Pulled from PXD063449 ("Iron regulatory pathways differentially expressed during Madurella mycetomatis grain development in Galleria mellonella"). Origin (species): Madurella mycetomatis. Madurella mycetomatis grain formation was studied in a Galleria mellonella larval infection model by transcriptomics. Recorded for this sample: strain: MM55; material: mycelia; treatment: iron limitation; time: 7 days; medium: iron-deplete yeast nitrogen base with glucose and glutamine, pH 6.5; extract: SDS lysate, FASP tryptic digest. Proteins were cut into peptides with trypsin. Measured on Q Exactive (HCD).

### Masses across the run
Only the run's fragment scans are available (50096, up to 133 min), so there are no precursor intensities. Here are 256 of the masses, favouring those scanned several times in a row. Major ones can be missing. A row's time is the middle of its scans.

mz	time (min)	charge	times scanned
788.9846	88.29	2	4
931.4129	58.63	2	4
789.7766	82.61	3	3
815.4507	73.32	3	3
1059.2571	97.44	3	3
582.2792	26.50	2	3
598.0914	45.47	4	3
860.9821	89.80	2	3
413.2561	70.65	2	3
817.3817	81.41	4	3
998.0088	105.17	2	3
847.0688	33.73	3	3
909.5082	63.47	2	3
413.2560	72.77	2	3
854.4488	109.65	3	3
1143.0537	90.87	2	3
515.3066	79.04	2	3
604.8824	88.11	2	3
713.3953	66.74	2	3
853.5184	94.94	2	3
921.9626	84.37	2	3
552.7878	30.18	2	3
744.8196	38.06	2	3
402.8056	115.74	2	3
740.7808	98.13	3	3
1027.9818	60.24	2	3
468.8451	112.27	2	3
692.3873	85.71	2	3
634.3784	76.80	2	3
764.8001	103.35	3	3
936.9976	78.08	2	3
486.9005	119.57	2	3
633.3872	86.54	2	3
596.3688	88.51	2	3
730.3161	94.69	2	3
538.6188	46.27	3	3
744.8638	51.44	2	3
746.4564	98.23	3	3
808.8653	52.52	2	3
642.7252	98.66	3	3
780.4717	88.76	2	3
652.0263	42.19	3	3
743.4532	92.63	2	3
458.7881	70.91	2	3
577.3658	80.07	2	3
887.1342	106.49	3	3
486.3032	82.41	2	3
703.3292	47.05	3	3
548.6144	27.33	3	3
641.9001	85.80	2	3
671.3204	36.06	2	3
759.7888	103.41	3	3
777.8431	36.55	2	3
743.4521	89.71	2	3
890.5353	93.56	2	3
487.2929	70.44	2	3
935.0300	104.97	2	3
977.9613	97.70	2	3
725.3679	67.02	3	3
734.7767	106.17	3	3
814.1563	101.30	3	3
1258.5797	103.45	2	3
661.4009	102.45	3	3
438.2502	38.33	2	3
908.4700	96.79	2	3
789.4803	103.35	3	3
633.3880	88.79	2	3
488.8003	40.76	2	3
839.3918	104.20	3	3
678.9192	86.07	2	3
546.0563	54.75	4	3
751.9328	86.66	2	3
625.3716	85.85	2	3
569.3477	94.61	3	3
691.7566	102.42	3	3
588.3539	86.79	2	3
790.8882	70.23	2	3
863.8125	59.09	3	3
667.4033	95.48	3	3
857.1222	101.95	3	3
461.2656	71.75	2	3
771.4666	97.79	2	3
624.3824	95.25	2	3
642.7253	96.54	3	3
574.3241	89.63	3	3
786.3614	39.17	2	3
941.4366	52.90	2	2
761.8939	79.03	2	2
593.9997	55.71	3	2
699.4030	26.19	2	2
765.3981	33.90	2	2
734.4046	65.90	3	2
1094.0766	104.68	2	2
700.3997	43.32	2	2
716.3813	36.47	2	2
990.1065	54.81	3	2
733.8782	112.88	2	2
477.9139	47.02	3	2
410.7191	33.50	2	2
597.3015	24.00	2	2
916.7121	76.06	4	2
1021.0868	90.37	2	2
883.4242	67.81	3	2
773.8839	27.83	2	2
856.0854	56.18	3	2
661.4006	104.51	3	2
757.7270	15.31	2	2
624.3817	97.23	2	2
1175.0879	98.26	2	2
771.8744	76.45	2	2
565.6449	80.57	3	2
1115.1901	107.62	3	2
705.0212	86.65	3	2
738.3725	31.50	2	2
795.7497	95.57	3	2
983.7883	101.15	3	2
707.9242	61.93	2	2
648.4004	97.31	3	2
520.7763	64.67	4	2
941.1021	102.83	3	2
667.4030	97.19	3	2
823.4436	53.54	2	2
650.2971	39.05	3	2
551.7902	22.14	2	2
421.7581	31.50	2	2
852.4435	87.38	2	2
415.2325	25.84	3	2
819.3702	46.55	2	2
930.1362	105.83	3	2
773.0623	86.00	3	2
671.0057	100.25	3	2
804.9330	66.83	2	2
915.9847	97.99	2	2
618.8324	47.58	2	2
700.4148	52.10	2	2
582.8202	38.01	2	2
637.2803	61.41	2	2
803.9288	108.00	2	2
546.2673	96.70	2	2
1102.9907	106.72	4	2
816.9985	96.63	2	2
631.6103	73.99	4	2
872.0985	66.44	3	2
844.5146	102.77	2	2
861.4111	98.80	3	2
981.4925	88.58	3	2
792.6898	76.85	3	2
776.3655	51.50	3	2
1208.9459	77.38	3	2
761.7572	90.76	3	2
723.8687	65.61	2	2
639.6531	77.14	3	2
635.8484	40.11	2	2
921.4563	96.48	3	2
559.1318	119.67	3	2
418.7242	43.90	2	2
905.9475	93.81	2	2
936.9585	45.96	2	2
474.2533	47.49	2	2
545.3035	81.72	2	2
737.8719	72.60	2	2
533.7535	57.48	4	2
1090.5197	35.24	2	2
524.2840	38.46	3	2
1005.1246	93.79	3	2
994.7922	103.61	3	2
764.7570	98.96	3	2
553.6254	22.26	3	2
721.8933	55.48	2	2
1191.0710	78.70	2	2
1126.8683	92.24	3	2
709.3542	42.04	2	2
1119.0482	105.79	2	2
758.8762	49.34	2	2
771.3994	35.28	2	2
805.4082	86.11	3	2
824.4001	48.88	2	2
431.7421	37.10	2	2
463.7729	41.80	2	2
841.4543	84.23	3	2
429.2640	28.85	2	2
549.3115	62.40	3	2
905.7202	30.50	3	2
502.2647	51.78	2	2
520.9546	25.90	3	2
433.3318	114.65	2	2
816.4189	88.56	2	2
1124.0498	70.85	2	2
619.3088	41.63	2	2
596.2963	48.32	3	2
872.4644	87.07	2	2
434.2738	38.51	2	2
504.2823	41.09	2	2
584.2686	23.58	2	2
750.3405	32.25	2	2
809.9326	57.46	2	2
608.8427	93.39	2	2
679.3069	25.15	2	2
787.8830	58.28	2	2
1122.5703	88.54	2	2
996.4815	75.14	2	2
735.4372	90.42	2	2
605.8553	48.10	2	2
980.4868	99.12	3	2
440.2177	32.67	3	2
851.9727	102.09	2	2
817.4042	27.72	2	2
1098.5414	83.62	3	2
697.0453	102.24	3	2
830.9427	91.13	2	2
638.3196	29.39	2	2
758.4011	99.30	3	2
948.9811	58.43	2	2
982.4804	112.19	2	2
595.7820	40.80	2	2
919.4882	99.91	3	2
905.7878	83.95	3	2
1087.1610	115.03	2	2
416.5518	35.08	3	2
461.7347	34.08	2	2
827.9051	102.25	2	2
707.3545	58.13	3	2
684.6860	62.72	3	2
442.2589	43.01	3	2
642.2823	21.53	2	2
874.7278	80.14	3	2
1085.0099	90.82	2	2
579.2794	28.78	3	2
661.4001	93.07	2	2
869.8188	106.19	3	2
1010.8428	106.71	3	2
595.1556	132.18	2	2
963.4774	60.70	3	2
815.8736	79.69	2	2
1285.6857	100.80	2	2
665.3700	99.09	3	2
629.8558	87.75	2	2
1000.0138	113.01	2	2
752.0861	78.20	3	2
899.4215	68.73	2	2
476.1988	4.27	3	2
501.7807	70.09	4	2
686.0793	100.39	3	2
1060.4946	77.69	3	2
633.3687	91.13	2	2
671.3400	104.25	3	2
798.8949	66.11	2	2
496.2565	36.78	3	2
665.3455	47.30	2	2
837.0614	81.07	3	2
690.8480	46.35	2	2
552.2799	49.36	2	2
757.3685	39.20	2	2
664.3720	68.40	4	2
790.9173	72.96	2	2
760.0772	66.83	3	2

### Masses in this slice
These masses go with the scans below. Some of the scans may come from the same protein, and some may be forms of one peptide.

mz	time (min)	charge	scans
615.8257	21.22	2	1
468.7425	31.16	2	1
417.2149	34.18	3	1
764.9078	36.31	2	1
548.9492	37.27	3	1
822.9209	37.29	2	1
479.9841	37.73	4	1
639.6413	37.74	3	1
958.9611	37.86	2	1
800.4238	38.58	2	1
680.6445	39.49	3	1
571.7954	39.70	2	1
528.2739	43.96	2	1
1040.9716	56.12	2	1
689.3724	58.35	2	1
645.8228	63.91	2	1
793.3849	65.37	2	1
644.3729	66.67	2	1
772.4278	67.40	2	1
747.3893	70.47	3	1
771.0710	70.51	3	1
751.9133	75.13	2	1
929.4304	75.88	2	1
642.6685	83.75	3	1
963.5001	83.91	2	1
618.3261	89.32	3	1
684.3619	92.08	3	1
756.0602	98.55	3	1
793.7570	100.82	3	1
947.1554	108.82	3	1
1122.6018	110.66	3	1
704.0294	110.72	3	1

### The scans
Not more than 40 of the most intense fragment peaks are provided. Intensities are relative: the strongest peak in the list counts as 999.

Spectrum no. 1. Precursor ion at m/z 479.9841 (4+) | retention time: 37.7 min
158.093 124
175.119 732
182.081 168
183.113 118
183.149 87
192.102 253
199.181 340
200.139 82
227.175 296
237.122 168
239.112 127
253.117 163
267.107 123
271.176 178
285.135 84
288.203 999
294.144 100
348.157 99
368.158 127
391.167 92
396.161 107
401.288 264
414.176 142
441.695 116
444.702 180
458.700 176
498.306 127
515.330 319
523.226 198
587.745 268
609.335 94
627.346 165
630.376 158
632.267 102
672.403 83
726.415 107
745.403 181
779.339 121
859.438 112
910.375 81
Putative IDs:
1. YTTHEFHEEVENIIR - very high, 99%
Protein: Cytochrome b-c1 complex subunit 2, mitochondrial (MMYC01_202011, A0A175WDA3)
Assignments: 158.093 (y1-NH3), 175.119 (y1), 199.181 (internal-II-CO), 227.175 (internal-II), 237.122 (a2), 239.112 (internal-TH), 267.107 (internal-HE), 271.176 (y2-NH3), 285.135 (internal-FH), 288.203 (y2), 348.157 (b3-H2O), 368.158 (internal-THE), 401.288 (y3), 414.176 (internal-HEF), 458.700 (b7(2+)), 498.306 (y4-NH3), 515.330 (y4), 523.226 (b8(2+)), 587.745 (b9(2+)), 627.346 (y5-NH3), 632.267 (b5), 726.415 (y6-NH3), 779.339 (b6)

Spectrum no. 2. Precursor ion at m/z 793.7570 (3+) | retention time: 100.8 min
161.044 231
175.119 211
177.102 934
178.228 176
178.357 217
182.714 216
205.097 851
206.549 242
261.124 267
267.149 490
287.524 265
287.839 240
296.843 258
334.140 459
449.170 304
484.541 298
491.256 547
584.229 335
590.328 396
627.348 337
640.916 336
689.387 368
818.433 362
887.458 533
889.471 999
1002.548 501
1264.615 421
Putative IDs:
1. LREDLPYFTELLAEVVSQTR - very high, 99%
Protein: Cytochrome b-c1 complex subunit 2, mitochondrial (MMYC01_202011, A0A175WDA3)
Assignments: 175.119 (y1), 261.124 (internal-PY), 491.256 (y4), 590.328 (y5), 627.348 (b5), 689.387 (y6), 818.433 (y7), 887.458 (b7), 889.471 (y8), 1002.548 (y9), 1264.615 (b10)

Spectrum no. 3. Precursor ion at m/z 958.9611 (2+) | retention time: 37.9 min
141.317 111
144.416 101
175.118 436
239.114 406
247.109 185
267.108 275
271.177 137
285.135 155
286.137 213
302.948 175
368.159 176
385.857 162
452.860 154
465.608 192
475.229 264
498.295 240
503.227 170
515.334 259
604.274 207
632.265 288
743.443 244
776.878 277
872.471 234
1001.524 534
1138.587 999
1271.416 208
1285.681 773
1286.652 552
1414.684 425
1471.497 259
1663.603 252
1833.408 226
The same neutral mass as scan 1, in a different charge state and at about the same time. The peaks in common include that scan's b5, y1 and y4.
Putative IDs:
1. YTTHEFHEEVENIIR - very high, 99%
Protein: Cytochrome b-c1 complex subunit 2, mitochondrial (MMYC01_202011, A0A175WDA3)
Assignments: 175.118 (y1), 239.114 (internal-TH), 247.109 (b2-H2O), 267.108 (internal-HE), 271.177 (y2-NH3), 285.135 (internal-FH), 475.229 (a4), 498.295 (y4-NH3), 503.227 (b4), 515.334 (y4), 604.274 (a5), 632.265 (b5), 743.443 (y6), 872.471 (y7), 1001.524 (y8), 1138.587 (y9), 1414.684 (y11)

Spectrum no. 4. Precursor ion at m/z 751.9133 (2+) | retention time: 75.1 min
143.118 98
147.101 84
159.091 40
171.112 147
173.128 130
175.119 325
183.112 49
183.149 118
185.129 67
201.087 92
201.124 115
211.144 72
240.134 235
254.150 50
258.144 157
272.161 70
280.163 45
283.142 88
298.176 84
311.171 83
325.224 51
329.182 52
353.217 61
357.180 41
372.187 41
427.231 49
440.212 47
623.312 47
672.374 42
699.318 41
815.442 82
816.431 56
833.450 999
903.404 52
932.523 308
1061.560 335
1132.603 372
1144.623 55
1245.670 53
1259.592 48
Putative IDs:
1. GLSIAEVPISFVDR - very high, 99%
Protein: Dolichol-phosphate mannosyltransferase subunit 1 (MMYC01_202205, A0A175WDL6)
Assignments: 143.118 (a2), 171.112 (b2), 173.128 (internal-LS-CO), 175.119 (y1), 183.112 (internal-LS-H2O), 183.149 (internal-PI-CO), 185.129 (internal-IA), 201.087 (internal-AE), 201.124 (internal-LS), 211.144 (internal-PI), 240.134 (b3-H2O), 254.150 (internal-SIA-H2O), 258.144 (b3), 272.161 (internal-SIA), 280.163 (internal-PIS-H2O), 298.176 (internal-PIS), 353.217 (b4-H2O), 372.187 (y3-NH3), 623.312 (y5), 815.442 (y7-H2O), 816.431 (y7-NH3), 833.450 (y7), 932.523 (y8), 1061.560 (y9), 1132.603 (y10), 1245.670 (y11)

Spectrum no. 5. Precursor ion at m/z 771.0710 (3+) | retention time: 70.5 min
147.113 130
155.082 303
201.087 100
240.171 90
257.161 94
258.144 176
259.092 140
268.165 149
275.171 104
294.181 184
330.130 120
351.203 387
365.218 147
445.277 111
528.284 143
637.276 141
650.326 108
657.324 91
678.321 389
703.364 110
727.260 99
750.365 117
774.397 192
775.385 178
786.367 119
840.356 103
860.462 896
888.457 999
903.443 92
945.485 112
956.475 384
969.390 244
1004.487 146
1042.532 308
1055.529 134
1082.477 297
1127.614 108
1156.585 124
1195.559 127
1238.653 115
Putative IDs:
1. AGTRYEPLPGLTVGLEEYAFK - very high, 99%
Protein: Cytochrome b-c1 complex subunit 2, mitochondrial (MMYC01_202011, A0A175WDA3)
Assignments: 147.113 (y1), 155.082 (internal-PG), 258.144 (internal-TVG), 259.092 (internal-EE), 268.165 (internal-LPG), 294.181 (y2), 365.218 (y3), 528.284 (y4), 650.326 (a6), 657.324 (y5), 678.321 (b6), 786.367 (y6), 860.462 (a8), 888.457 (b8), 956.475 (y8), 1042.532 (b10), 1156.585 (y10), 1238.653 (b12-H2O)

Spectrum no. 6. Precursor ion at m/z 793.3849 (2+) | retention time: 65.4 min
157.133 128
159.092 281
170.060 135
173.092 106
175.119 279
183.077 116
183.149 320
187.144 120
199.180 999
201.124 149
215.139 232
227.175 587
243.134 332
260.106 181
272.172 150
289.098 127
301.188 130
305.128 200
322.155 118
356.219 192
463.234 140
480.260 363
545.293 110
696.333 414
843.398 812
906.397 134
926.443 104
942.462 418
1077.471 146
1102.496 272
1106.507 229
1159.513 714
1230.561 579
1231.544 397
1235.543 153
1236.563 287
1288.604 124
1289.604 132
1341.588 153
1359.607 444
Putative IDs:
1. LLEAGC[Carbamidomethyl]VFSEFGTR - very high, 99%
Protein: nicotinate phosphoribosyltransferase (MMYC01_202914, A0A175WAF5)
Assignments: 175.119 (y1), 199.180 (a2), 215.139 (internal-LE-CO), 227.175 (b2), 243.134 (internal-LE), 260.106 (internal-C[Carbamidomethyl]V), 289.098 (internal-AGC[Carbamidomethyl]), 356.219 (b3), 463.234 (y4-NH3), 480.260 (y4), 696.333 (y6), 843.398 (y7), 942.462 (y8), 1102.496 (y9), 1106.507 (b10), 1159.513 (y10), 1230.561 (y11), 1341.588 (y12-H2O), 1359.607 (y12)

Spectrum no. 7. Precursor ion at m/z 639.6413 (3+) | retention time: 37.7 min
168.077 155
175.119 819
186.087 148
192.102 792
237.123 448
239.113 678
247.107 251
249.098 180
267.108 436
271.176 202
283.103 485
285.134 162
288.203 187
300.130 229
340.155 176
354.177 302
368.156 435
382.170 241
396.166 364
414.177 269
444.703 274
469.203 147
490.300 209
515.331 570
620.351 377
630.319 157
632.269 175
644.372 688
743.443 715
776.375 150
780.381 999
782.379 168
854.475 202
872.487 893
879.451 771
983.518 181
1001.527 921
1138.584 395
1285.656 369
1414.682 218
The same neutral mass as scan 1, in a different charge state and at about the same time. Shared peaks include scan 1's b5, y1, y2 and y4.
Putative IDs:
1. YTTHEFHEEVENIIR - very high, 99%
Protein: Cytochrome b-c1 complex subunit 2, mitochondrial (MMYC01_202011, A0A175WDA3)
Assignments: 175.119 (y1), 237.123 (a2), 239.113 (internal-TH), 247.107 (b2-H2O), 249.098 (internal-HE-H2O), 267.108 (internal-HE), 271.176 (y2-NH3), 285.134 (internal-FH), 288.203 (y2), 368.156 (internal-THE), 396.166 (internal-HEF-H2O), 414.177 (internal-HEF), 469.203 (internal-TTHE), 515.331 (y4), 632.269 (b5), 644.372 (y5), 743.443 (y6), 776.375 (y12(2+)), 854.475 (y7-H2O), 872.487 (y7), 983.518 (y8-H2O), 1001.527 (y8), 1138.584 (y9), 1285.656 (y10)

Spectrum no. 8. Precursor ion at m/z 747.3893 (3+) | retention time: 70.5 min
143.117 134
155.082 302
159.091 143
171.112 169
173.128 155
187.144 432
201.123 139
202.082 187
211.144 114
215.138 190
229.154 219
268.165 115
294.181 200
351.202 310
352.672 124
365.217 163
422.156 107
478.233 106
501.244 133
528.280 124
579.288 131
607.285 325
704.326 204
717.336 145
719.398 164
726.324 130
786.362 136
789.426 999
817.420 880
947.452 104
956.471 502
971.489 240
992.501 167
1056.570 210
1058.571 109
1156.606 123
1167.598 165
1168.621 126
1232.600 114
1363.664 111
Against scan 5, the neutral mass is about 71.05 Da lighter. Recurring here: that scan's y2, y3, y4, y6, y8 and y10. Shifted by that mass: scan 5's b6 to 607.285 (b5 here), b8 to 817.420 (b7 here), b10 to 971.489 (b9 here).
Putative IDs:
1. GTRYEPLPGLTVGLEEYAFK - very high, 99%
Protein: Cytochrome b-c1 complex subunit 2, mitochondrial (MMYC01_202011, A0A175WDA3)
Assignments: 143.117 (internal-GL-CO), 155.082 (internal-PG), 171.112 (internal-GL), 173.128 (internal-TV-CO), 187.144 (internal-LT-CO), 201.123 (internal-TV), 211.144 (internal-PL), 215.138 (internal-LT), 268.165 (internal-LPG), 294.181 (y2), 352.672 (b6(2+)), 365.217 (y3), 422.156 (internal-EEY), 478.233 (b4), 528.280 (y4), 579.288 (a5), 607.285 (b5), 704.326 (b6), 719.398 (b14-NH3(2+)), 786.362 (y6), 789.426 (a7), 817.420 (b7), 956.471 (y8), 971.489 (b9), 1156.606 (y10), 1167.598 (b11-H2O), 1168.621 (b11-NH3)

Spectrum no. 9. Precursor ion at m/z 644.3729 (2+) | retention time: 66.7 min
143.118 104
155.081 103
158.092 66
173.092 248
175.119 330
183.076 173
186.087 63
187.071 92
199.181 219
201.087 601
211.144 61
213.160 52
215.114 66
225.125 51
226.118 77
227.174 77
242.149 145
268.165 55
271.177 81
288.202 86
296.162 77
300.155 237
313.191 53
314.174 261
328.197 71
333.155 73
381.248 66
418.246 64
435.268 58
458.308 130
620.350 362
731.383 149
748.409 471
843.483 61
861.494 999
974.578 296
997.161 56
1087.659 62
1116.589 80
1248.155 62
Putative IDs:
1. EALILQANFLR - very high, 99%
Protein: Cytochrome b-c1 complex subunit 2, mitochondrial (MMYC01_202011, A0A175WDA3)
Assignments: 158.092 (y1-NH3), 173.092 (a2), 175.119 (y1), 183.076 (b2-H2O), 186.087 (internal-AN), 199.181 (internal-LI-CO), 201.087 (b2), 227.174 (internal-LI), 242.149 (internal-LQ), 271.177 (y2-NH3), 288.202 (y2), 296.162 (b3-H2O), 314.174 (b3), 333.155 (internal-ANF), 418.246 (y3-NH3), 435.268 (y3), 620.350 (y5), 731.383 (y6-NH3), 748.409 (y6), 861.494 (y7), 974.578 (y8), 1087.659 (y9)

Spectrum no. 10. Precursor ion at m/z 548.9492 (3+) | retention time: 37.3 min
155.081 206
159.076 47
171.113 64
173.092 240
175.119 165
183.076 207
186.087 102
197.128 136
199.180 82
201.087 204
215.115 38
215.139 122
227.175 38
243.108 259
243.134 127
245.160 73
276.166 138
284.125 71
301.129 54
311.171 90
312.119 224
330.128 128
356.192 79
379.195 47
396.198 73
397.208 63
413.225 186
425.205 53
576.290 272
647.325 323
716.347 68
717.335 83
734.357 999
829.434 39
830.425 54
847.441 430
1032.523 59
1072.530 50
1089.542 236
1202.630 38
Putative IDs:
1. EAELLGGQLSAYHTR - very high, 99%
Protein: Cytochrome b-c1 complex subunit 2, mitochondrial (MMYC01_202011, A0A175WDA3)
Assignments: 159.076 (internal-SA), 171.113 (internal-LG), 173.092 (a2), 175.119 (y1), 183.076 (b2-H2O), 186.087 (internal-GQ), 199.180 (internal-LL-CO), 201.087 (b2), 215.139 (internal-EL-CO), 227.175 (internal-LL), 243.108 (internal-GGQ), 243.134 (internal-EL), 276.166 (y2), 301.129 (internal-YH), 312.119 (b3-H2O), 330.128 (b3), 356.192 (internal-LGGQ), 396.198 (y3-NH3), 413.225 (y3), 425.205 (b4-H2O), 576.290 (y4), 647.325 (y5), 716.347 (y6-H2O), 717.335 (y6-NH3), 734.357 (y6), 829.434 (y7-H2O), 847.441 (y7), 1032.523 (y9), 1089.542 (y10), 1202.630 (y11)

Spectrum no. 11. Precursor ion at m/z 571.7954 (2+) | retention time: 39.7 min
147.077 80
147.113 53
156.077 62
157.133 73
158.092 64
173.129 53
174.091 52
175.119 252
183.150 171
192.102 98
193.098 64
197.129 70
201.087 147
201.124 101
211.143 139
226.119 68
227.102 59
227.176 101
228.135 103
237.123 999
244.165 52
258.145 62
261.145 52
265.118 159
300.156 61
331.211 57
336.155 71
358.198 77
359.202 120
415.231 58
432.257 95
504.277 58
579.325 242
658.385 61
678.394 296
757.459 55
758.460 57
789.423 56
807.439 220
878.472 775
Putative IDs:
1. TYAEVFTGVR - very high, 99%
Protein: nicotinate phosphoribosyltransferase (MMYC01_202914, A0A175WAF5)
Assignments: 158.092 (y1-NH3), 175.119 (y1), 201.087 (internal-AE), 237.123 (a2), 258.145 (internal-TGV), 265.118 (b2), 300.156 (internal-AEV), 331.211 (y3), 336.155 (b3), 415.231 (y4-NH3), 432.257 (y4), 579.325 (y5), 678.394 (y6), 789.423 (y7-H2O), 807.439 (y7), 878.472 (y8)

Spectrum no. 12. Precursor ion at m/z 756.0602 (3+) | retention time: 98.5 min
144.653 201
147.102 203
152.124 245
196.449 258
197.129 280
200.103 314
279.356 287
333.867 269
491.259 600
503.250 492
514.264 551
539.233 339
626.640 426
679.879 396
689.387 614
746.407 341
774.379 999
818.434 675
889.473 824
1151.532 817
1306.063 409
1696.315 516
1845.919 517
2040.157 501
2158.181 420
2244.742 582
Compared with scan 2, this peptide measures about 113.09 Da lighter. Shared peaks include that scan's y4, y6, y7 and y8. Shifted by that mass: that scan's b5 to 514.264 (b4 here), b7 to 774.379 (b6 here), b10 to 1151.532 (b9 here).
Putative IDs:
1. REDLPYFTELLAEVVSQTR - high, 90%
Protein: Cytochrome b-c1 complex subunit 2, mitochondrial (MMYC01_202011, A0A175WDA3)
Assignments: 491.259 (y4), 514.264 (b4), 689.387 (y6), 774.379 (b6), 818.434 (y7), 889.473 (y8), 1151.532 (b9), 1845.919 (b16-NH3)

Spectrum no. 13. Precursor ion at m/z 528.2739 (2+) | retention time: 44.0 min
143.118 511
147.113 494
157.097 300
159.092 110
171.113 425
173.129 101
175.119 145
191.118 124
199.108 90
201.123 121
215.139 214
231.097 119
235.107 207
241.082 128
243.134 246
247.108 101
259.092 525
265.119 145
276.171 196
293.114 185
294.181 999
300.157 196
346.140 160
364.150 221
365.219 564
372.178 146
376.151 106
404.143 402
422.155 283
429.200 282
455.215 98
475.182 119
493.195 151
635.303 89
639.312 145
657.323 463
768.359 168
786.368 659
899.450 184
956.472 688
Relative to scan 8, the neutral mass is about 1184.61 Da lighter. Shared peaks include that scan's y2, y3, y6 and y8.
Putative IDs:
1. VGLEEYAFK - very high, 99%
Protein: Cytochrome b-c1 complex subunit 2, mitochondrial (MMYC01_202011, A0A175WDA3)
Assignments: 143.118 (internal-GL-CO), 147.113 (y1), 157.097 (b2), 171.113 (internal-GL), 215.139 (internal-LE-CO), 231.097 (internal-EE-CO), 235.107 (internal-YA), 241.082 (internal-EE-H2O), 243.134 (internal-LE), 259.092 (internal-EE), 265.119 (internal-EY-CO), 276.171 (y2-H2O), 293.114 (internal-EY), 294.181 (y2), 300.157 (internal-GLE), 346.140 (internal-EYA-H2O), 364.150 (internal-EYA), 365.219 (y3), 372.178 (internal-LEE), 404.143 (internal-EEY-H2O), 422.155 (internal-EEY), 429.200 (internal-GLEE), 493.195 (internal-EEYA), 639.312 (y5-H2O), 657.323 (y5), 768.359 (y6-H2O), 786.368 (y6), 899.450 (y7), 956.472 (y8)

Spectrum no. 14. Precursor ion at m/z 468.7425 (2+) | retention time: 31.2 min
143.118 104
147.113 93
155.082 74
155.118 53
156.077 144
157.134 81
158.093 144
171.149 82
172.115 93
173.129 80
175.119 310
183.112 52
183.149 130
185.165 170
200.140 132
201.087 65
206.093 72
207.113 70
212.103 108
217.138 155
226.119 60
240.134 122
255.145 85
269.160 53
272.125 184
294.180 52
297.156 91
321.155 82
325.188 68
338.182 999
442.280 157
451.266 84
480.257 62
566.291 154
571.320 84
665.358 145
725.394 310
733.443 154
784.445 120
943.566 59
Putative IDs: no reliable match

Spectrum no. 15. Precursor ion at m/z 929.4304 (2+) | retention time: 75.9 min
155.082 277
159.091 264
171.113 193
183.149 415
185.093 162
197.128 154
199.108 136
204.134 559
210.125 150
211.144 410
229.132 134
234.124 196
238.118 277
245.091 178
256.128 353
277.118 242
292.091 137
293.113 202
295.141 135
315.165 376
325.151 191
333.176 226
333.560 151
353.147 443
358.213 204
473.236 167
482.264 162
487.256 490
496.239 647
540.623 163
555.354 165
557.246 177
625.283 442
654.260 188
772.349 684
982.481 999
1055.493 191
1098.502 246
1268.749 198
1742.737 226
Putative IDs:
1. GPTNFGWDPIFEYEGK selected as M+1 - very high, 98%
Protein: Inosine triphosphate pyrophosphatase (MMYC01_200716, A0A175WDB2)
Assignments: 155.082 (b2), 159.091 (immonium W), 171.113 (internal-PT-CO), 183.149 (internal-PI-CO), 199.108 (internal-PT), 204.134 (y2), 211.144 (internal-PI), 238.118 (b3-H2O), 256.128 (b3), 277.118 (internal-FE), 293.113 (internal-EY), 315.165 (y3-H2O), 333.176 (y3), 353.147 (b4-NH3), 358.213 (internal-PIF), 473.236 (internal-DPIF), 487.256 (internal-PIFE), 496.239 (y4), 625.283 (y5), 772.349 (y6), 982.481 (y8)

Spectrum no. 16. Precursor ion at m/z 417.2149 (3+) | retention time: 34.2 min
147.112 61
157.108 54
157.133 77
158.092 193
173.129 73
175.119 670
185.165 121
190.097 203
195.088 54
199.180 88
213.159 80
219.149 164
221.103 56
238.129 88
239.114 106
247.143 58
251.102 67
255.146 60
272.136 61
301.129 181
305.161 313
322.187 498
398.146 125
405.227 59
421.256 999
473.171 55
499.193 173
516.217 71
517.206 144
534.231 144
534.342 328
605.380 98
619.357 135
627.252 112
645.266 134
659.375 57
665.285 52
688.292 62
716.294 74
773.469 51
Putative IDs:
1. DYHTQALVFR - very high, 99%
Protein: nicotinate phosphoribosyltransferase (MMYC01_202914, A0A175WAF5)
Assignments: 157.108 (y1-H2O), 158.092 (y1-NH3), 175.119 (y1), 185.165 (internal-LV-CO), 213.159 (internal-LV), 219.149 (internal-VF-CO), 221.103 (internal-HT-H2O), 239.114 (internal-HT), 247.143 (internal-VF), 251.102 (a2), 301.129 (internal-YH), 305.161 (y2-NH3), 322.187 (y2), 398.146 (b3-H2O), 421.256 (y3), 499.193 (b4-H2O), 517.206 (b4), 534.342 (y4), 605.380 (y5), 627.252 (b5-H2O), 645.266 (b5), 716.294 (b6)

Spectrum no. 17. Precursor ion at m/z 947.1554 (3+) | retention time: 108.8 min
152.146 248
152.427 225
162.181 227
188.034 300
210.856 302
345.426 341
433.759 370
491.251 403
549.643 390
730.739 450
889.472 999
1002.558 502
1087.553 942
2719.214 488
Against scan 2, the neutral mass is about 460.20 Da heavier. Recurring here: scan 2's y4, y8 and y9. Shifted by that mass: that scan's b5 to 1087.553 (b9 here).
Putative IDs:
1. QANFLREDLPYFTELLAEVVSQTR - low, 60%
2. another sequence or form - low, 40%
Protein: Cytochrome b-c1 complex subunit 2, mitochondrial (MMYC01_202011, A0A175WDA3), if the peptide is right
Assignments: 491.251 (y4), 889.472 (y8), 1002.558 (y9), 1087.553 (b9)

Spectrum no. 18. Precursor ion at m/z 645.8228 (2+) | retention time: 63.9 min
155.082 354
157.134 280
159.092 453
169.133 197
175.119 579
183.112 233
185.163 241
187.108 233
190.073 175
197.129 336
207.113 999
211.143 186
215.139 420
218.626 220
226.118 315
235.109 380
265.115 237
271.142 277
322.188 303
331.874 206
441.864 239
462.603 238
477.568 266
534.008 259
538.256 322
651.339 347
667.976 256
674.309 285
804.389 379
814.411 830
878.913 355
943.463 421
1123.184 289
Putative IDs:
1. AYLEYLSEFR - very high, 99%
Protein: nicotinate phosphoribosyltransferase (MMYC01_202914, A0A175WAF5)
Assignments: 175.119 (y1), 207.113 (a2), 235.109 (b2), 322.188 (y2), 538.256 (y4), 651.339 (y5), 814.411 (y6), 943.463 (y7)

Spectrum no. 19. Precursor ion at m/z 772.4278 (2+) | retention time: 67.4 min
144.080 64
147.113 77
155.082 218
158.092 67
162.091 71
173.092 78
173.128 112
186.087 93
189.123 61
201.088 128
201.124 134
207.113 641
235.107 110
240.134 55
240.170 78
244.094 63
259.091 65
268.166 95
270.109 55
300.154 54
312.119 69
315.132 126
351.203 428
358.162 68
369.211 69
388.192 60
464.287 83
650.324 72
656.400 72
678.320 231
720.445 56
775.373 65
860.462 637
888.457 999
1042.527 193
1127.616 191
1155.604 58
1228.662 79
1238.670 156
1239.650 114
Compared with scan 5, this peptide measures about 767.35 Da lighter. Recurring here: scan 5's b6, b8 and b10. Shifted by that mass: that scan's y8 to 189.123 (y2 here).
Putative IDs:
1. AGTRYEPLPGLTVGL - high, 90%
Protein: Cytochrome b-c1 complex subunit 2, mitochondrial (MMYC01_202011, A0A175WDA3)
Assignments: 189.123 (y2), 268.166 (internal-LPG), 369.211 (internal-PGLT), 388.192 (b7(2+)), 650.324 (a6), 656.400 (y7), 678.320 (b6), 775.373 (b7), 860.462 (a8), 888.457 (b8), 1042.527 (b10), 1127.616 (a11), 1155.604 (b11), 1239.650 (b12-NH3)

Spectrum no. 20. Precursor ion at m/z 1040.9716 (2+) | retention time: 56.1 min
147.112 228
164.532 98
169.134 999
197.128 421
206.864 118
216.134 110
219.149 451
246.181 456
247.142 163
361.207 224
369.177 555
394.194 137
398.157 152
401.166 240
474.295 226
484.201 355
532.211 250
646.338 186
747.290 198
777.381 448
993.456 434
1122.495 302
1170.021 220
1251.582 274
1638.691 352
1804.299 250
Putative IDs:
1. FVPVGDDTGAETDMGDLDVK - very high, 99%
Protein: nicotinate phosphoribosyltransferase (MMYC01_202914, A0A175WAF5)
Assignments: 147.112 (y1), 169.134 (internal-VP-CO), 197.128 (internal-VP), 219.149 (a2), 246.181 (y2), 247.142 (b2), 361.207 (y3), 369.177 (internal-PVGD), 401.166 (internal-GDLD), 474.295 (y4), 484.201 (internal-PVGDD), 646.338 (y6), 777.381 (y7), 993.456 (y9), 1122.495 (y10), 1638.691 (y16)

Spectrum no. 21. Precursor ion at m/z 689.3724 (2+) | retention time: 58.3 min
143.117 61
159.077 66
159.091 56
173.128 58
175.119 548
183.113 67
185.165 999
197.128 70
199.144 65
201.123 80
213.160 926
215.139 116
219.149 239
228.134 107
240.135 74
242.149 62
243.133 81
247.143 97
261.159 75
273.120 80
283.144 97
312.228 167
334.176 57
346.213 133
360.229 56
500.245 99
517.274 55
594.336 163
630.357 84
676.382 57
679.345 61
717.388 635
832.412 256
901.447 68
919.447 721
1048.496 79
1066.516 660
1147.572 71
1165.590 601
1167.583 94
Putative IDs:
1. VIVFSDSLNIDR - very high, 99%
Protein: nicotinate phosphoribosyltransferase (MMYC01_202914, A0A175WAF5)
Assignments: 173.128 (internal-SL-CO), 175.119 (y1), 183.113 (internal-SL-H2O), 185.165 (a2), 201.123 (internal-SL), 213.160 (b2), 219.149 (internal-VF-CO), 228.134 (internal-LN), 247.143 (internal-VF), 273.120 (y2-NH3), 312.228 (b3), 334.176 (internal-VFS), 360.229 (internal-IVF), 500.245 (y4-NH3), 517.274 (y4), 630.357 (y5), 717.388 (y6), 832.412 (y7), 919.447 (y8), 1048.496 (y9-H2O), 1066.516 (y9), 1147.572 (y10-H2O), 1165.590 (y10)

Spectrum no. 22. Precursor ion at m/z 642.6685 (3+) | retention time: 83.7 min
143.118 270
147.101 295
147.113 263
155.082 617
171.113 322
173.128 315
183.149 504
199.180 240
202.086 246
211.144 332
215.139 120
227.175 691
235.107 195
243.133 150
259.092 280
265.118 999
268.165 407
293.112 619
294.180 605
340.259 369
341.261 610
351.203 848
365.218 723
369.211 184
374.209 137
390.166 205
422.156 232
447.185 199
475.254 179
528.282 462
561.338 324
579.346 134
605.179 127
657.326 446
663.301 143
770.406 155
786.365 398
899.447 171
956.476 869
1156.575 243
Against scan 8, this peptide measures about 314.16 Da lighter. Shared peaks include that scan's y2, y3, y4, y6 and y8. Shifted by that mass: that scan's b6 to 390.166 (b3 here), b9 to 657.326 (b6 here).
Putative IDs:
1. YEPLPGLTVGLEEYAFK - very high, 99%
Protein: Cytochrome b-c1 complex subunit 2, mitochondrial (MMYC01_202011, A0A175WDA3)
Assignments: 143.118 (internal-GL-CO), 147.113 (y1), 155.082 (internal-PG), 171.113 (internal-GL), 183.149 (internal-PL-CO), 211.144 (internal-PL), 215.139 (internal-LT), 235.107 (internal-YA), 243.133 (internal-LE), 259.092 (internal-EE), 265.118 (a2), 268.165 (internal-LPG), 293.112 (b2), 294.180 (y2), 365.218 (y3), 369.211 (internal-PGLT), 390.166 (b3), 422.156 (internal-EEY), 528.282 (y4), 579.346 (internal-PLPGLT), 657.326 (b6), 770.406 (b7), 786.365 (y6), 899.447 (y7), 956.476 (y8), 1156.575 (y10)

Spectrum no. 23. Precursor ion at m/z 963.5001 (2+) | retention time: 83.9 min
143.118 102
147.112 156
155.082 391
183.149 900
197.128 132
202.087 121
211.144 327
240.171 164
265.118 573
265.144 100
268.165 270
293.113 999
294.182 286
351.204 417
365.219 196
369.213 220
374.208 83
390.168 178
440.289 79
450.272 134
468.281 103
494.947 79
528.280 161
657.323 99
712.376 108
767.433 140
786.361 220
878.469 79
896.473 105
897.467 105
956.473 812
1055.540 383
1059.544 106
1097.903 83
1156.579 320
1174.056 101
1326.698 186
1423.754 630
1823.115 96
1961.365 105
The same neutral mass as scan 22, in a different charge state and at about the same time. Recurring here: scan 22's b6, y1, y2, y3, y4, y6, y8 and y10.
Putative IDs:
1. YEPLPGLTVGLEEYAFK - very high, 99%
Protein: Cytochrome b-c1 complex subunit 2, mitochondrial (MMYC01_202011, A0A175WDA3)
Assignments: 147.112 (y1), 155.082 (internal-PG), 183.149 (internal-PL-CO), 211.144 (internal-PL), 265.118 (a2), 268.165 (internal-LPG), 293.113 (b2), 294.182 (y2), 365.219 (y3), 369.213 (internal-PGLT), 390.168 (b3), 468.281 (internal-PGLTV), 528.280 (y4), 657.323 (b6), 712.376 (y13(2+)), 786.361 (y6), 956.473 (y8), 1055.540 (y9), 1156.579 (y10), 1326.698 (y12), 1423.754 (y13)

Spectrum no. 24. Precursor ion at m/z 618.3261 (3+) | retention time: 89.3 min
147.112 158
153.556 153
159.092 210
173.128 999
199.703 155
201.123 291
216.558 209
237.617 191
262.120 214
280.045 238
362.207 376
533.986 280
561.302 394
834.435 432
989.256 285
Putative IDs:
1. SIADSFISVVSSVAQSQK - high, 90%
Protein: nicotinate phosphoribosyltransferase (MMYC01_202914, A0A175WAF5)
Assignments: 147.112 (y1), 173.128 (a2), 201.123 (b2), 362.207 (y3), 561.302 (y5), 834.435 (y8)

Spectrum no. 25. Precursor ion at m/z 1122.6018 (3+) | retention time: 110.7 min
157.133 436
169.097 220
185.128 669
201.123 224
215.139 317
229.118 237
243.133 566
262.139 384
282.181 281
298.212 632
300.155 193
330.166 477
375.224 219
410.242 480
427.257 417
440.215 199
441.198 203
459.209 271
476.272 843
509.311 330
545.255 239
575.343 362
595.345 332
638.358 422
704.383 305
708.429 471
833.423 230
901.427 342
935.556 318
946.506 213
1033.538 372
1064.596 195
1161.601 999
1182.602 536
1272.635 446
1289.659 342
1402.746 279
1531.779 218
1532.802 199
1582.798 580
Putative IDs:
1. AILEPAIQVESQTLDLIEIQGASLEEVTLDK - very high, 99%
Protein: Inosine triphosphate pyrophosphatase (MMYC01_200716, A0A175WDB2)
Assignments: 157.133 (a2), 169.097 (internal-PA), 185.128 (b2), 201.123 (internal-SL), 215.139 (internal-TL), 229.118 (internal-VE), 243.133 (internal-LE), 262.139 (y2), 282.181 (internal-PAI), 298.212 (b3), 330.166 (internal-TLD), 375.224 (y3), 410.242 (internal-PAIQ), 427.257 (b4), 459.209 (internal-SLEE), 476.272 (y4), 509.311 (internal-PAIQV), 575.343 (y5), 595.345 (b6), 704.383 (y6), 708.429 (b7), 833.423 (y7), 935.556 (b9), 946.506 (y8), 1033.538 (y9), 1064.596 (b10), 1161.601 (y11), 1272.635 (y12-NH3), 1289.659 (y12), 1402.746 (y13), 1531.779 (y14)

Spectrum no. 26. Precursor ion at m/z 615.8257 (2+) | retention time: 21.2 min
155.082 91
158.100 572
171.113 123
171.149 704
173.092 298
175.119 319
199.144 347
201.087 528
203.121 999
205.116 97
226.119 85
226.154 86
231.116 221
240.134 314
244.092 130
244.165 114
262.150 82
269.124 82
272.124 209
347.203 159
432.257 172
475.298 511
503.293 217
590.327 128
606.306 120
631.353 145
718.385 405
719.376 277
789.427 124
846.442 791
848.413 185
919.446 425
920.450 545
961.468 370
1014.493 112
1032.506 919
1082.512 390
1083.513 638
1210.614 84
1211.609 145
Putative IDs:
1. VVADGASQAGLSR - very high, 99%
Protein: Cytochrome b-c1 complex subunit 2, mitochondrial (MMYC01_202011, A0A175WDA3)
Assignments: 171.149 (a2), 175.119 (y1), 199.144 (b2), 244.092 (internal-ADG), 262.150 (y2), 432.257 (y4), 503.293 (y5), 631.353 (y6), 718.385 (y7), 789.427 (y8), 846.442 (y9), 961.468 (y10), 1014.493 (y11-H2O), 1032.506 (y11)

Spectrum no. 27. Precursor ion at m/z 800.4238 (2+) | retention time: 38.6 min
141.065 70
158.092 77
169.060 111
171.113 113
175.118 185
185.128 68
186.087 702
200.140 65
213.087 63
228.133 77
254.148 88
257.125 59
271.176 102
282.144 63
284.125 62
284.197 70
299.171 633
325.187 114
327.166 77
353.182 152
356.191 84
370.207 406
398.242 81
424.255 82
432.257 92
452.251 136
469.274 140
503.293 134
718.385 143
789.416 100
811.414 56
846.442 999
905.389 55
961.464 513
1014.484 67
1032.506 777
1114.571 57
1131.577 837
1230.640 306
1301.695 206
Against scan 26, this peptide measures about 369.20 Da heavier. The peaks in common include that scan's y1, y4, y5, y7, y8, y9, y10 and y11.
Putative IDs:
1. ANIAVVADGASQAGLSR - very high, 99%
Protein: Cytochrome b-c1 complex subunit 2, mitochondrial (MMYC01_202011, A0A175WDA3)
Assignments: 158.092 (a2), 169.060 (b2-NH3), 171.113 (internal-AV), 175.118 (y1), 185.128 (internal-IA), 186.087 (b2), 200.140 (internal-NI-CO), 228.133 (internal-NI), 257.125 (internal-QAG), 271.176 (a3), 282.144 (b3-NH3), 284.197 (internal-IAV), 299.171 (b3), 353.182 (b4-NH3), 370.207 (b4), 398.242 (internal-NIAV), 432.257 (y4), 452.251 (b5-NH3), 469.274 (b5), 503.293 (y5), 718.385 (y7), 789.416 (y8), 846.442 (y9), 961.464 (y10), 1014.484 (y11-H2O), 1032.506 (y11), 1131.577 (y12), 1230.640 (y13), 1301.695 (y14)

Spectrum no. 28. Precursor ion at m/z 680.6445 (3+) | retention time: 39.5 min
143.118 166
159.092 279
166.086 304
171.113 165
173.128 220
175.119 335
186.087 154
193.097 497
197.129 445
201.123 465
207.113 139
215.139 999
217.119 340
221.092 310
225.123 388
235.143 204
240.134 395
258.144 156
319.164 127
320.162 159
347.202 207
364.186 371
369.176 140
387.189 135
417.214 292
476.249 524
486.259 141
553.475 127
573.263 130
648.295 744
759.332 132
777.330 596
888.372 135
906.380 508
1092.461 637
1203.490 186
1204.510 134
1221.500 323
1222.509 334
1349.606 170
Putative IDs:
1. ELGYVEKEWEEGDETAR - very high, 99%
Protein: nicotinate phosphoribosyltransferase (MMYC01_202914, A0A175WAF5)
Assignments: 143.118 (internal-LG-CO), 159.092 (immonium W), 171.113 (internal-LG), 175.119 (y1), 193.097 (internal-GY-CO), 215.139 (a2), 221.092 (internal-GY), 225.123 (b2-H2O), 240.134 (internal-EK-H2O), 258.144 (internal-EK), 320.162 (internal-GYV), 347.202 (y3), 369.176 (internal-EKE-H2O), 387.189 (internal-EKE), 476.249 (y4), 486.259 (internal-VEKE), 573.263 (y5-H2O), 648.295 (y6), 759.332 (y7-H2O), 777.330 (y7), 888.372 (y8-H2O), 906.380 (y8), 1092.461 (y9), 1203.490 (y10-H2O), 1221.500 (y10), 1222.509 (y10 M+1), 1349.606 (y11)

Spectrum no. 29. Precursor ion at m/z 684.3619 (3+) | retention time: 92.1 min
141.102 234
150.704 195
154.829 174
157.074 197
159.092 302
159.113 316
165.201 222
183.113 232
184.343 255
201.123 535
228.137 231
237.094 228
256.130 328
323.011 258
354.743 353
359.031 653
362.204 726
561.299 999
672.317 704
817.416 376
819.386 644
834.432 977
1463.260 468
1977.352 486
Relative to scan 24, the neutral mass is about 198.11 Da heavier. The peaks in common include scan 24's y3, y5 and y8.
Putative IDs:
1. TPSIADSFISVVSSVAQSQK - high, 90%
Protein: nicotinate phosphoribosyltransferase (MMYC01_202914, A0A175WAF5)
Assignments: 183.113 (internal-SI-H2O), 201.123 (internal-SI), 362.204 (y3), 561.299 (y5), 672.317 (b7), 819.386 (b8), 834.432 (y8)

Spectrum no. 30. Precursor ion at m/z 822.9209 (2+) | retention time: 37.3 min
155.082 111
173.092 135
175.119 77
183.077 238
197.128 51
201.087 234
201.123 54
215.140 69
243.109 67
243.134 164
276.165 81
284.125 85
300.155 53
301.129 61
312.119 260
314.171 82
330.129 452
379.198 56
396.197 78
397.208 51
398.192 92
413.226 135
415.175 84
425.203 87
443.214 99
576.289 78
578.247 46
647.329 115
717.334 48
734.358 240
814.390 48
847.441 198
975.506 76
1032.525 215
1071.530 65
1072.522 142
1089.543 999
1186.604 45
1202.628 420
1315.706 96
Same neutral mass as scan 10, in a different charge state and at about the same time. Shared peaks include scan 10's y3, y4, y5, y6, y7, y9, y10 and y11.
Putative IDs:
1. EAELLGGQLSAYHTR - very high, 99%
Protein: Cytochrome b-c1 complex subunit 2, mitochondrial (MMYC01_202011, A0A175WDA3)
Assignments: 173.092 (a2), 175.119 (y1), 183.077 (b2-H2O), 201.087 (b2), 201.123 (internal-LS), 215.140 (internal-EL-CO), 243.109 (internal-GGQ), 243.134 (internal-EL), 276.165 (y2), 301.129 (internal-YH), 312.119 (b3-H2O), 314.171 (internal-AEL), 330.129 (b3), 396.197 (y3-NH3), 413.226 (y3), 425.203 (b4-H2O), 443.214 (b4), 576.289 (y4), 647.329 (y5), 717.334 (y6-NH3), 734.358 (y6), 847.441 (y7), 975.506 (y8), 1032.525 (y9), 1071.530 (y10-H2O), 1072.522 (y10-NH3), 1089.543 (y10), 1202.628 (y11), 1315.706 (y12)

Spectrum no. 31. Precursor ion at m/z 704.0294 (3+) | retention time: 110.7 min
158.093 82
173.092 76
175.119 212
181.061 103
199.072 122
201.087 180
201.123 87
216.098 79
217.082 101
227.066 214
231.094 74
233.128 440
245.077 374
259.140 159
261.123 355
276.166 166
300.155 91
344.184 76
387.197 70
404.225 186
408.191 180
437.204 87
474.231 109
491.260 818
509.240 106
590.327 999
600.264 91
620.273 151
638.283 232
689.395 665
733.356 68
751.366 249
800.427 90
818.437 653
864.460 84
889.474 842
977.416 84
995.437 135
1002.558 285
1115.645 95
Compared with scan 12, the neutral mass is about 156.09 Da lighter. Shared peaks include that scan's y4, y6, y7 and y8. Moved by the same mass: that scan's b9 to 995.437 (b8 here).
Putative IDs:
1. EDLPYFTELLAEVVSQTR - very high, 99%
Protein: Cytochrome b-c1 complex subunit 2, mitochondrial (MMYC01_202011, A0A175WDA3)
Assignments: 158.093 (y1-NH3), 173.092 (internal-AE-CO), 175.119 (y1), 201.087 (internal-AE), 216.098 (internal-SQ), 217.082 (a2), 227.066 (b2-H2O), 233.128 (internal-PY-CO), 245.077 (b2), 259.140 (y2-NH3), 261.123 (internal-PY), 276.166 (y2), 300.155 (internal-AEV), 344.184 (internal-TEL), 387.197 (y3-NH3), 404.225 (y3), 408.191 (internal-PYF), 437.204 (b4-H2O), 474.231 (y4-NH3), 491.260 (y4), 509.240 (internal-PYFT), 590.327 (y5), 600.264 (b5-H2O), 638.283 (internal-PYFTE), 689.395 (y6), 751.366 (internal-PYFTEL), 800.427 (y7-H2O), 818.437 (y7), 889.474 (y8), 995.437 (b8), 1002.558 (y9), 1115.645 (y10)

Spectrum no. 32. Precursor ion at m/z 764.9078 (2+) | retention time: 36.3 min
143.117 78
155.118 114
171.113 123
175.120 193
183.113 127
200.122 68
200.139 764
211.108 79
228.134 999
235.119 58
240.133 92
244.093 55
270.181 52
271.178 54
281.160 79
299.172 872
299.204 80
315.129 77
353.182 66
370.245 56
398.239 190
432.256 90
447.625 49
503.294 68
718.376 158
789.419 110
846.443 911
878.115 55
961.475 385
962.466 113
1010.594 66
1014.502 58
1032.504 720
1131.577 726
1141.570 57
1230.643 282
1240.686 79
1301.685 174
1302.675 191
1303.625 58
Relative to scan 27, this peptide measures about 71.03 Da lighter. Recurring here: scan 27's y7, y8, y9, y10, y11, y12, y13 and y14. Shifted by that mass: that scan's b3 to 228.134 (b2 here), b4 to 299.172 (b3 here), b5 to 398.239 (b4 here).
Putative IDs:
1. NIAVVADGASQAGLSR - very high, 99%
Protein: Cytochrome b-c1 complex subunit 2, mitochondrial (MMYC01_202011, A0A175WDA3)
Assignments: 143.117 (internal-AV-CO), 171.113 (internal-AV), 175.120 (y1), 200.139 (a2), 211.108 (b2-NH3), 228.134 (b2), 244.093 (internal-ADG), 270.181 (internal-AVV), 271.178 (a3), 281.160 (b3-H2O), 299.172 (b3), 315.129 (internal-ADGA), 370.245 (a4), 398.239 (b4), 432.256 (y4), 503.294 (y5), 718.376 (y7), 789.419 (y8), 846.443 (y9), 961.475 (y10), 1014.502 (y11-H2O), 1032.504 (y11), 1131.577 (y12), 1230.643 (y13), 1301.685 (y14)

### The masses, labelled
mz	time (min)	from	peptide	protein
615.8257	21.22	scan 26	VVADGASQAGLSR	Cytochrome b-c1 complex subunit 2, mitochondrial (A0A175WDA3)
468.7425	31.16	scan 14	unlabelled	-
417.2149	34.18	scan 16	DYHTQALVFR	nicotinate phosphoribosyltransferase (A0A175WAF5)
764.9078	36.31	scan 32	NIAVVADGASQAGLSR	Cytochrome b-c1 complex subunit 2, mitochondrial (A0A175WDA3)
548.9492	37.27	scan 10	EAELLGGQLSAYHTR	Cytochrome b-c1 complex subunit 2, mitochondrial (A0A175WDA3)
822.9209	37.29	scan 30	EAELLGGQLSAYHTR	Cytochrome b-c1 complex subunit 2, mitochondrial (A0A175WDA3)
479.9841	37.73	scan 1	YTTHEFHEEVENIIR	Cytochrome b-c1 complex subunit 2, mitochondrial (A0A175WDA3)
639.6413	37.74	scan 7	YTTHEFHEEVENIIR	Cytochrome b-c1 complex subunit 2, mitochondrial (A0A175WDA3)
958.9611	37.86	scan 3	YTTHEFHEEVENIIR	Cytochrome b-c1 complex subunit 2, mitochondrial (A0A175WDA3)
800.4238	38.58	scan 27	ANIAVVADGASQAGLSR	Cytochrome b-c1 complex subunit 2, mitochondrial (A0A175WDA3)
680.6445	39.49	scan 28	ELGYVEKEWEEGDETAR	nicotinate phosphoribosyltransferase (A0A175WAF5)
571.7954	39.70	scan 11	TYAEVFTGVR	nicotinate phosphoribosyltransferase (A0A175WAF5)
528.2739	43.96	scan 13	VGLEEYAFK	Cytochrome b-c1 complex subunit 2, mitochondrial (A0A175WDA3)
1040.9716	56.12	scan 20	FVPVGDDTGAETDMGDLDVK	nicotinate phosphoribosyltransferase (A0A175WAF5)
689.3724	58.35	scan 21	VIVFSDSLNIDR	nicotinate phosphoribosyltransferase (A0A175WAF5)
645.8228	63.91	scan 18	AYLEYLSEFR	nicotinate phosphoribosyltransferase (A0A175WAF5)
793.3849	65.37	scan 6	LLEAGC[Carbamidomethyl]VFSEFGTR	nicotinate phosphoribosyltransferase (A0A175WAF5)
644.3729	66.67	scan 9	EALILQANFLR	Cytochrome b-c1 complex subunit 2, mitochondrial (A0A175WDA3)
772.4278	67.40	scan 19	AGTRYEPLPGLTVGL	Cytochrome b-c1 complex subunit 2, mitochondrial (A0A175WDA3)
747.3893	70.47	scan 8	GTRYEPLPGLTVGLEEYAFK	Cytochrome b-c1 complex subunit 2, mitochondrial (A0A175WDA3)
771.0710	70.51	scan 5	AGTRYEPLPGLTVGLEEYAFK	Cytochrome b-c1 complex subunit 2, mitochondrial (A0A175WDA3)
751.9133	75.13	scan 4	GLSIAEVPISFVDR	Dolichol-phosphate mannosyltransferase subunit 1 (A0A175WDL6)
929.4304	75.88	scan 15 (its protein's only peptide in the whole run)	GPTNFGWDPIFEYEGK selected as M+1	Inosine triphosphate pyrophosphatase (A0A175WDB2) (rests on one peptide)
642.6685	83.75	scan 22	YEPLPGLTVGLEEYAFK	Cytochrome b-c1 complex subunit 2, mitochondrial (A0A175WDA3)
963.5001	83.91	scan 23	YEPLPGLTVGLEEYAFK	Cytochrome b-c1 complex subunit 2, mitochondrial (A0A175WDA3)
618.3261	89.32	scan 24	SIADSFISVVSSVAQSQK	nicotinate phosphoribosyltransferase (A0A175WAF5)
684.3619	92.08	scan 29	TPSIADSFISVVSSVAQSQK	nicotinate phosphoribosyltransferase (A0A175WAF5)
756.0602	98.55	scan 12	REDLPYFTELLAEVVSQTR	Cytochrome b-c1 complex subunit 2, mitochondrial (A0A175WDA3)
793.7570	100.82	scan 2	LREDLPYFTELLAEVVSQTR	Cytochrome b-c1 complex subunit 2, mitochondrial (A0A175WDA3)
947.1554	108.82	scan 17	QANFLREDLPYFTELLAEVVSQTR (uncertain)	Cytochrome b-c1 complex subunit 2, mitochondrial (A0A175WDA3), if the peptide is right
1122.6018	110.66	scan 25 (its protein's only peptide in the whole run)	AILEPAIQVESQTLDLIEIQGASLEEVTLDK	Inosine triphosphate pyrophosphatase (A0A175WDB2) (rests on one peptide)
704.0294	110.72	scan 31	EDLPYFTELLAEVVSQTR	Cytochrome b-c1 complex subunit 2, mitochondrial (A0A175WDA3)

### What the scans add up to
- Scans 1, 2, 3, 5, 7, 8, 9, 10, 12, 13, 19, 22, 23, 26, 27, 30, 31 and 32: 14 peptides of Cytochrome b-c1 complex subunit 2, mitochondrial (MMYC01_202011, A0A175WDA3). These scans cover residues 66-86, 102-160 and 217-233 of its 551 residues. Scan 17 may belong here too.
- Scans 6, 11, 16, 18, 20, 21, 24, 28 and 29: 9 peptides of nicotinate phosphoribosyltransferase (MMYC01_202914, A0A175WAF5). These scans cover residues 90-99, 110-129, 176-189, 193-202, 309-328, 332-341, 368-379 and 455-471 of its 481 residues.
- Scans 15 and 25: 2 peptides of Inosine triphosphate pyrophosphatase (MMYC01_200716, A0A175WDB2). These scans cover residues 26-56 and 144-159 of its 192 residues.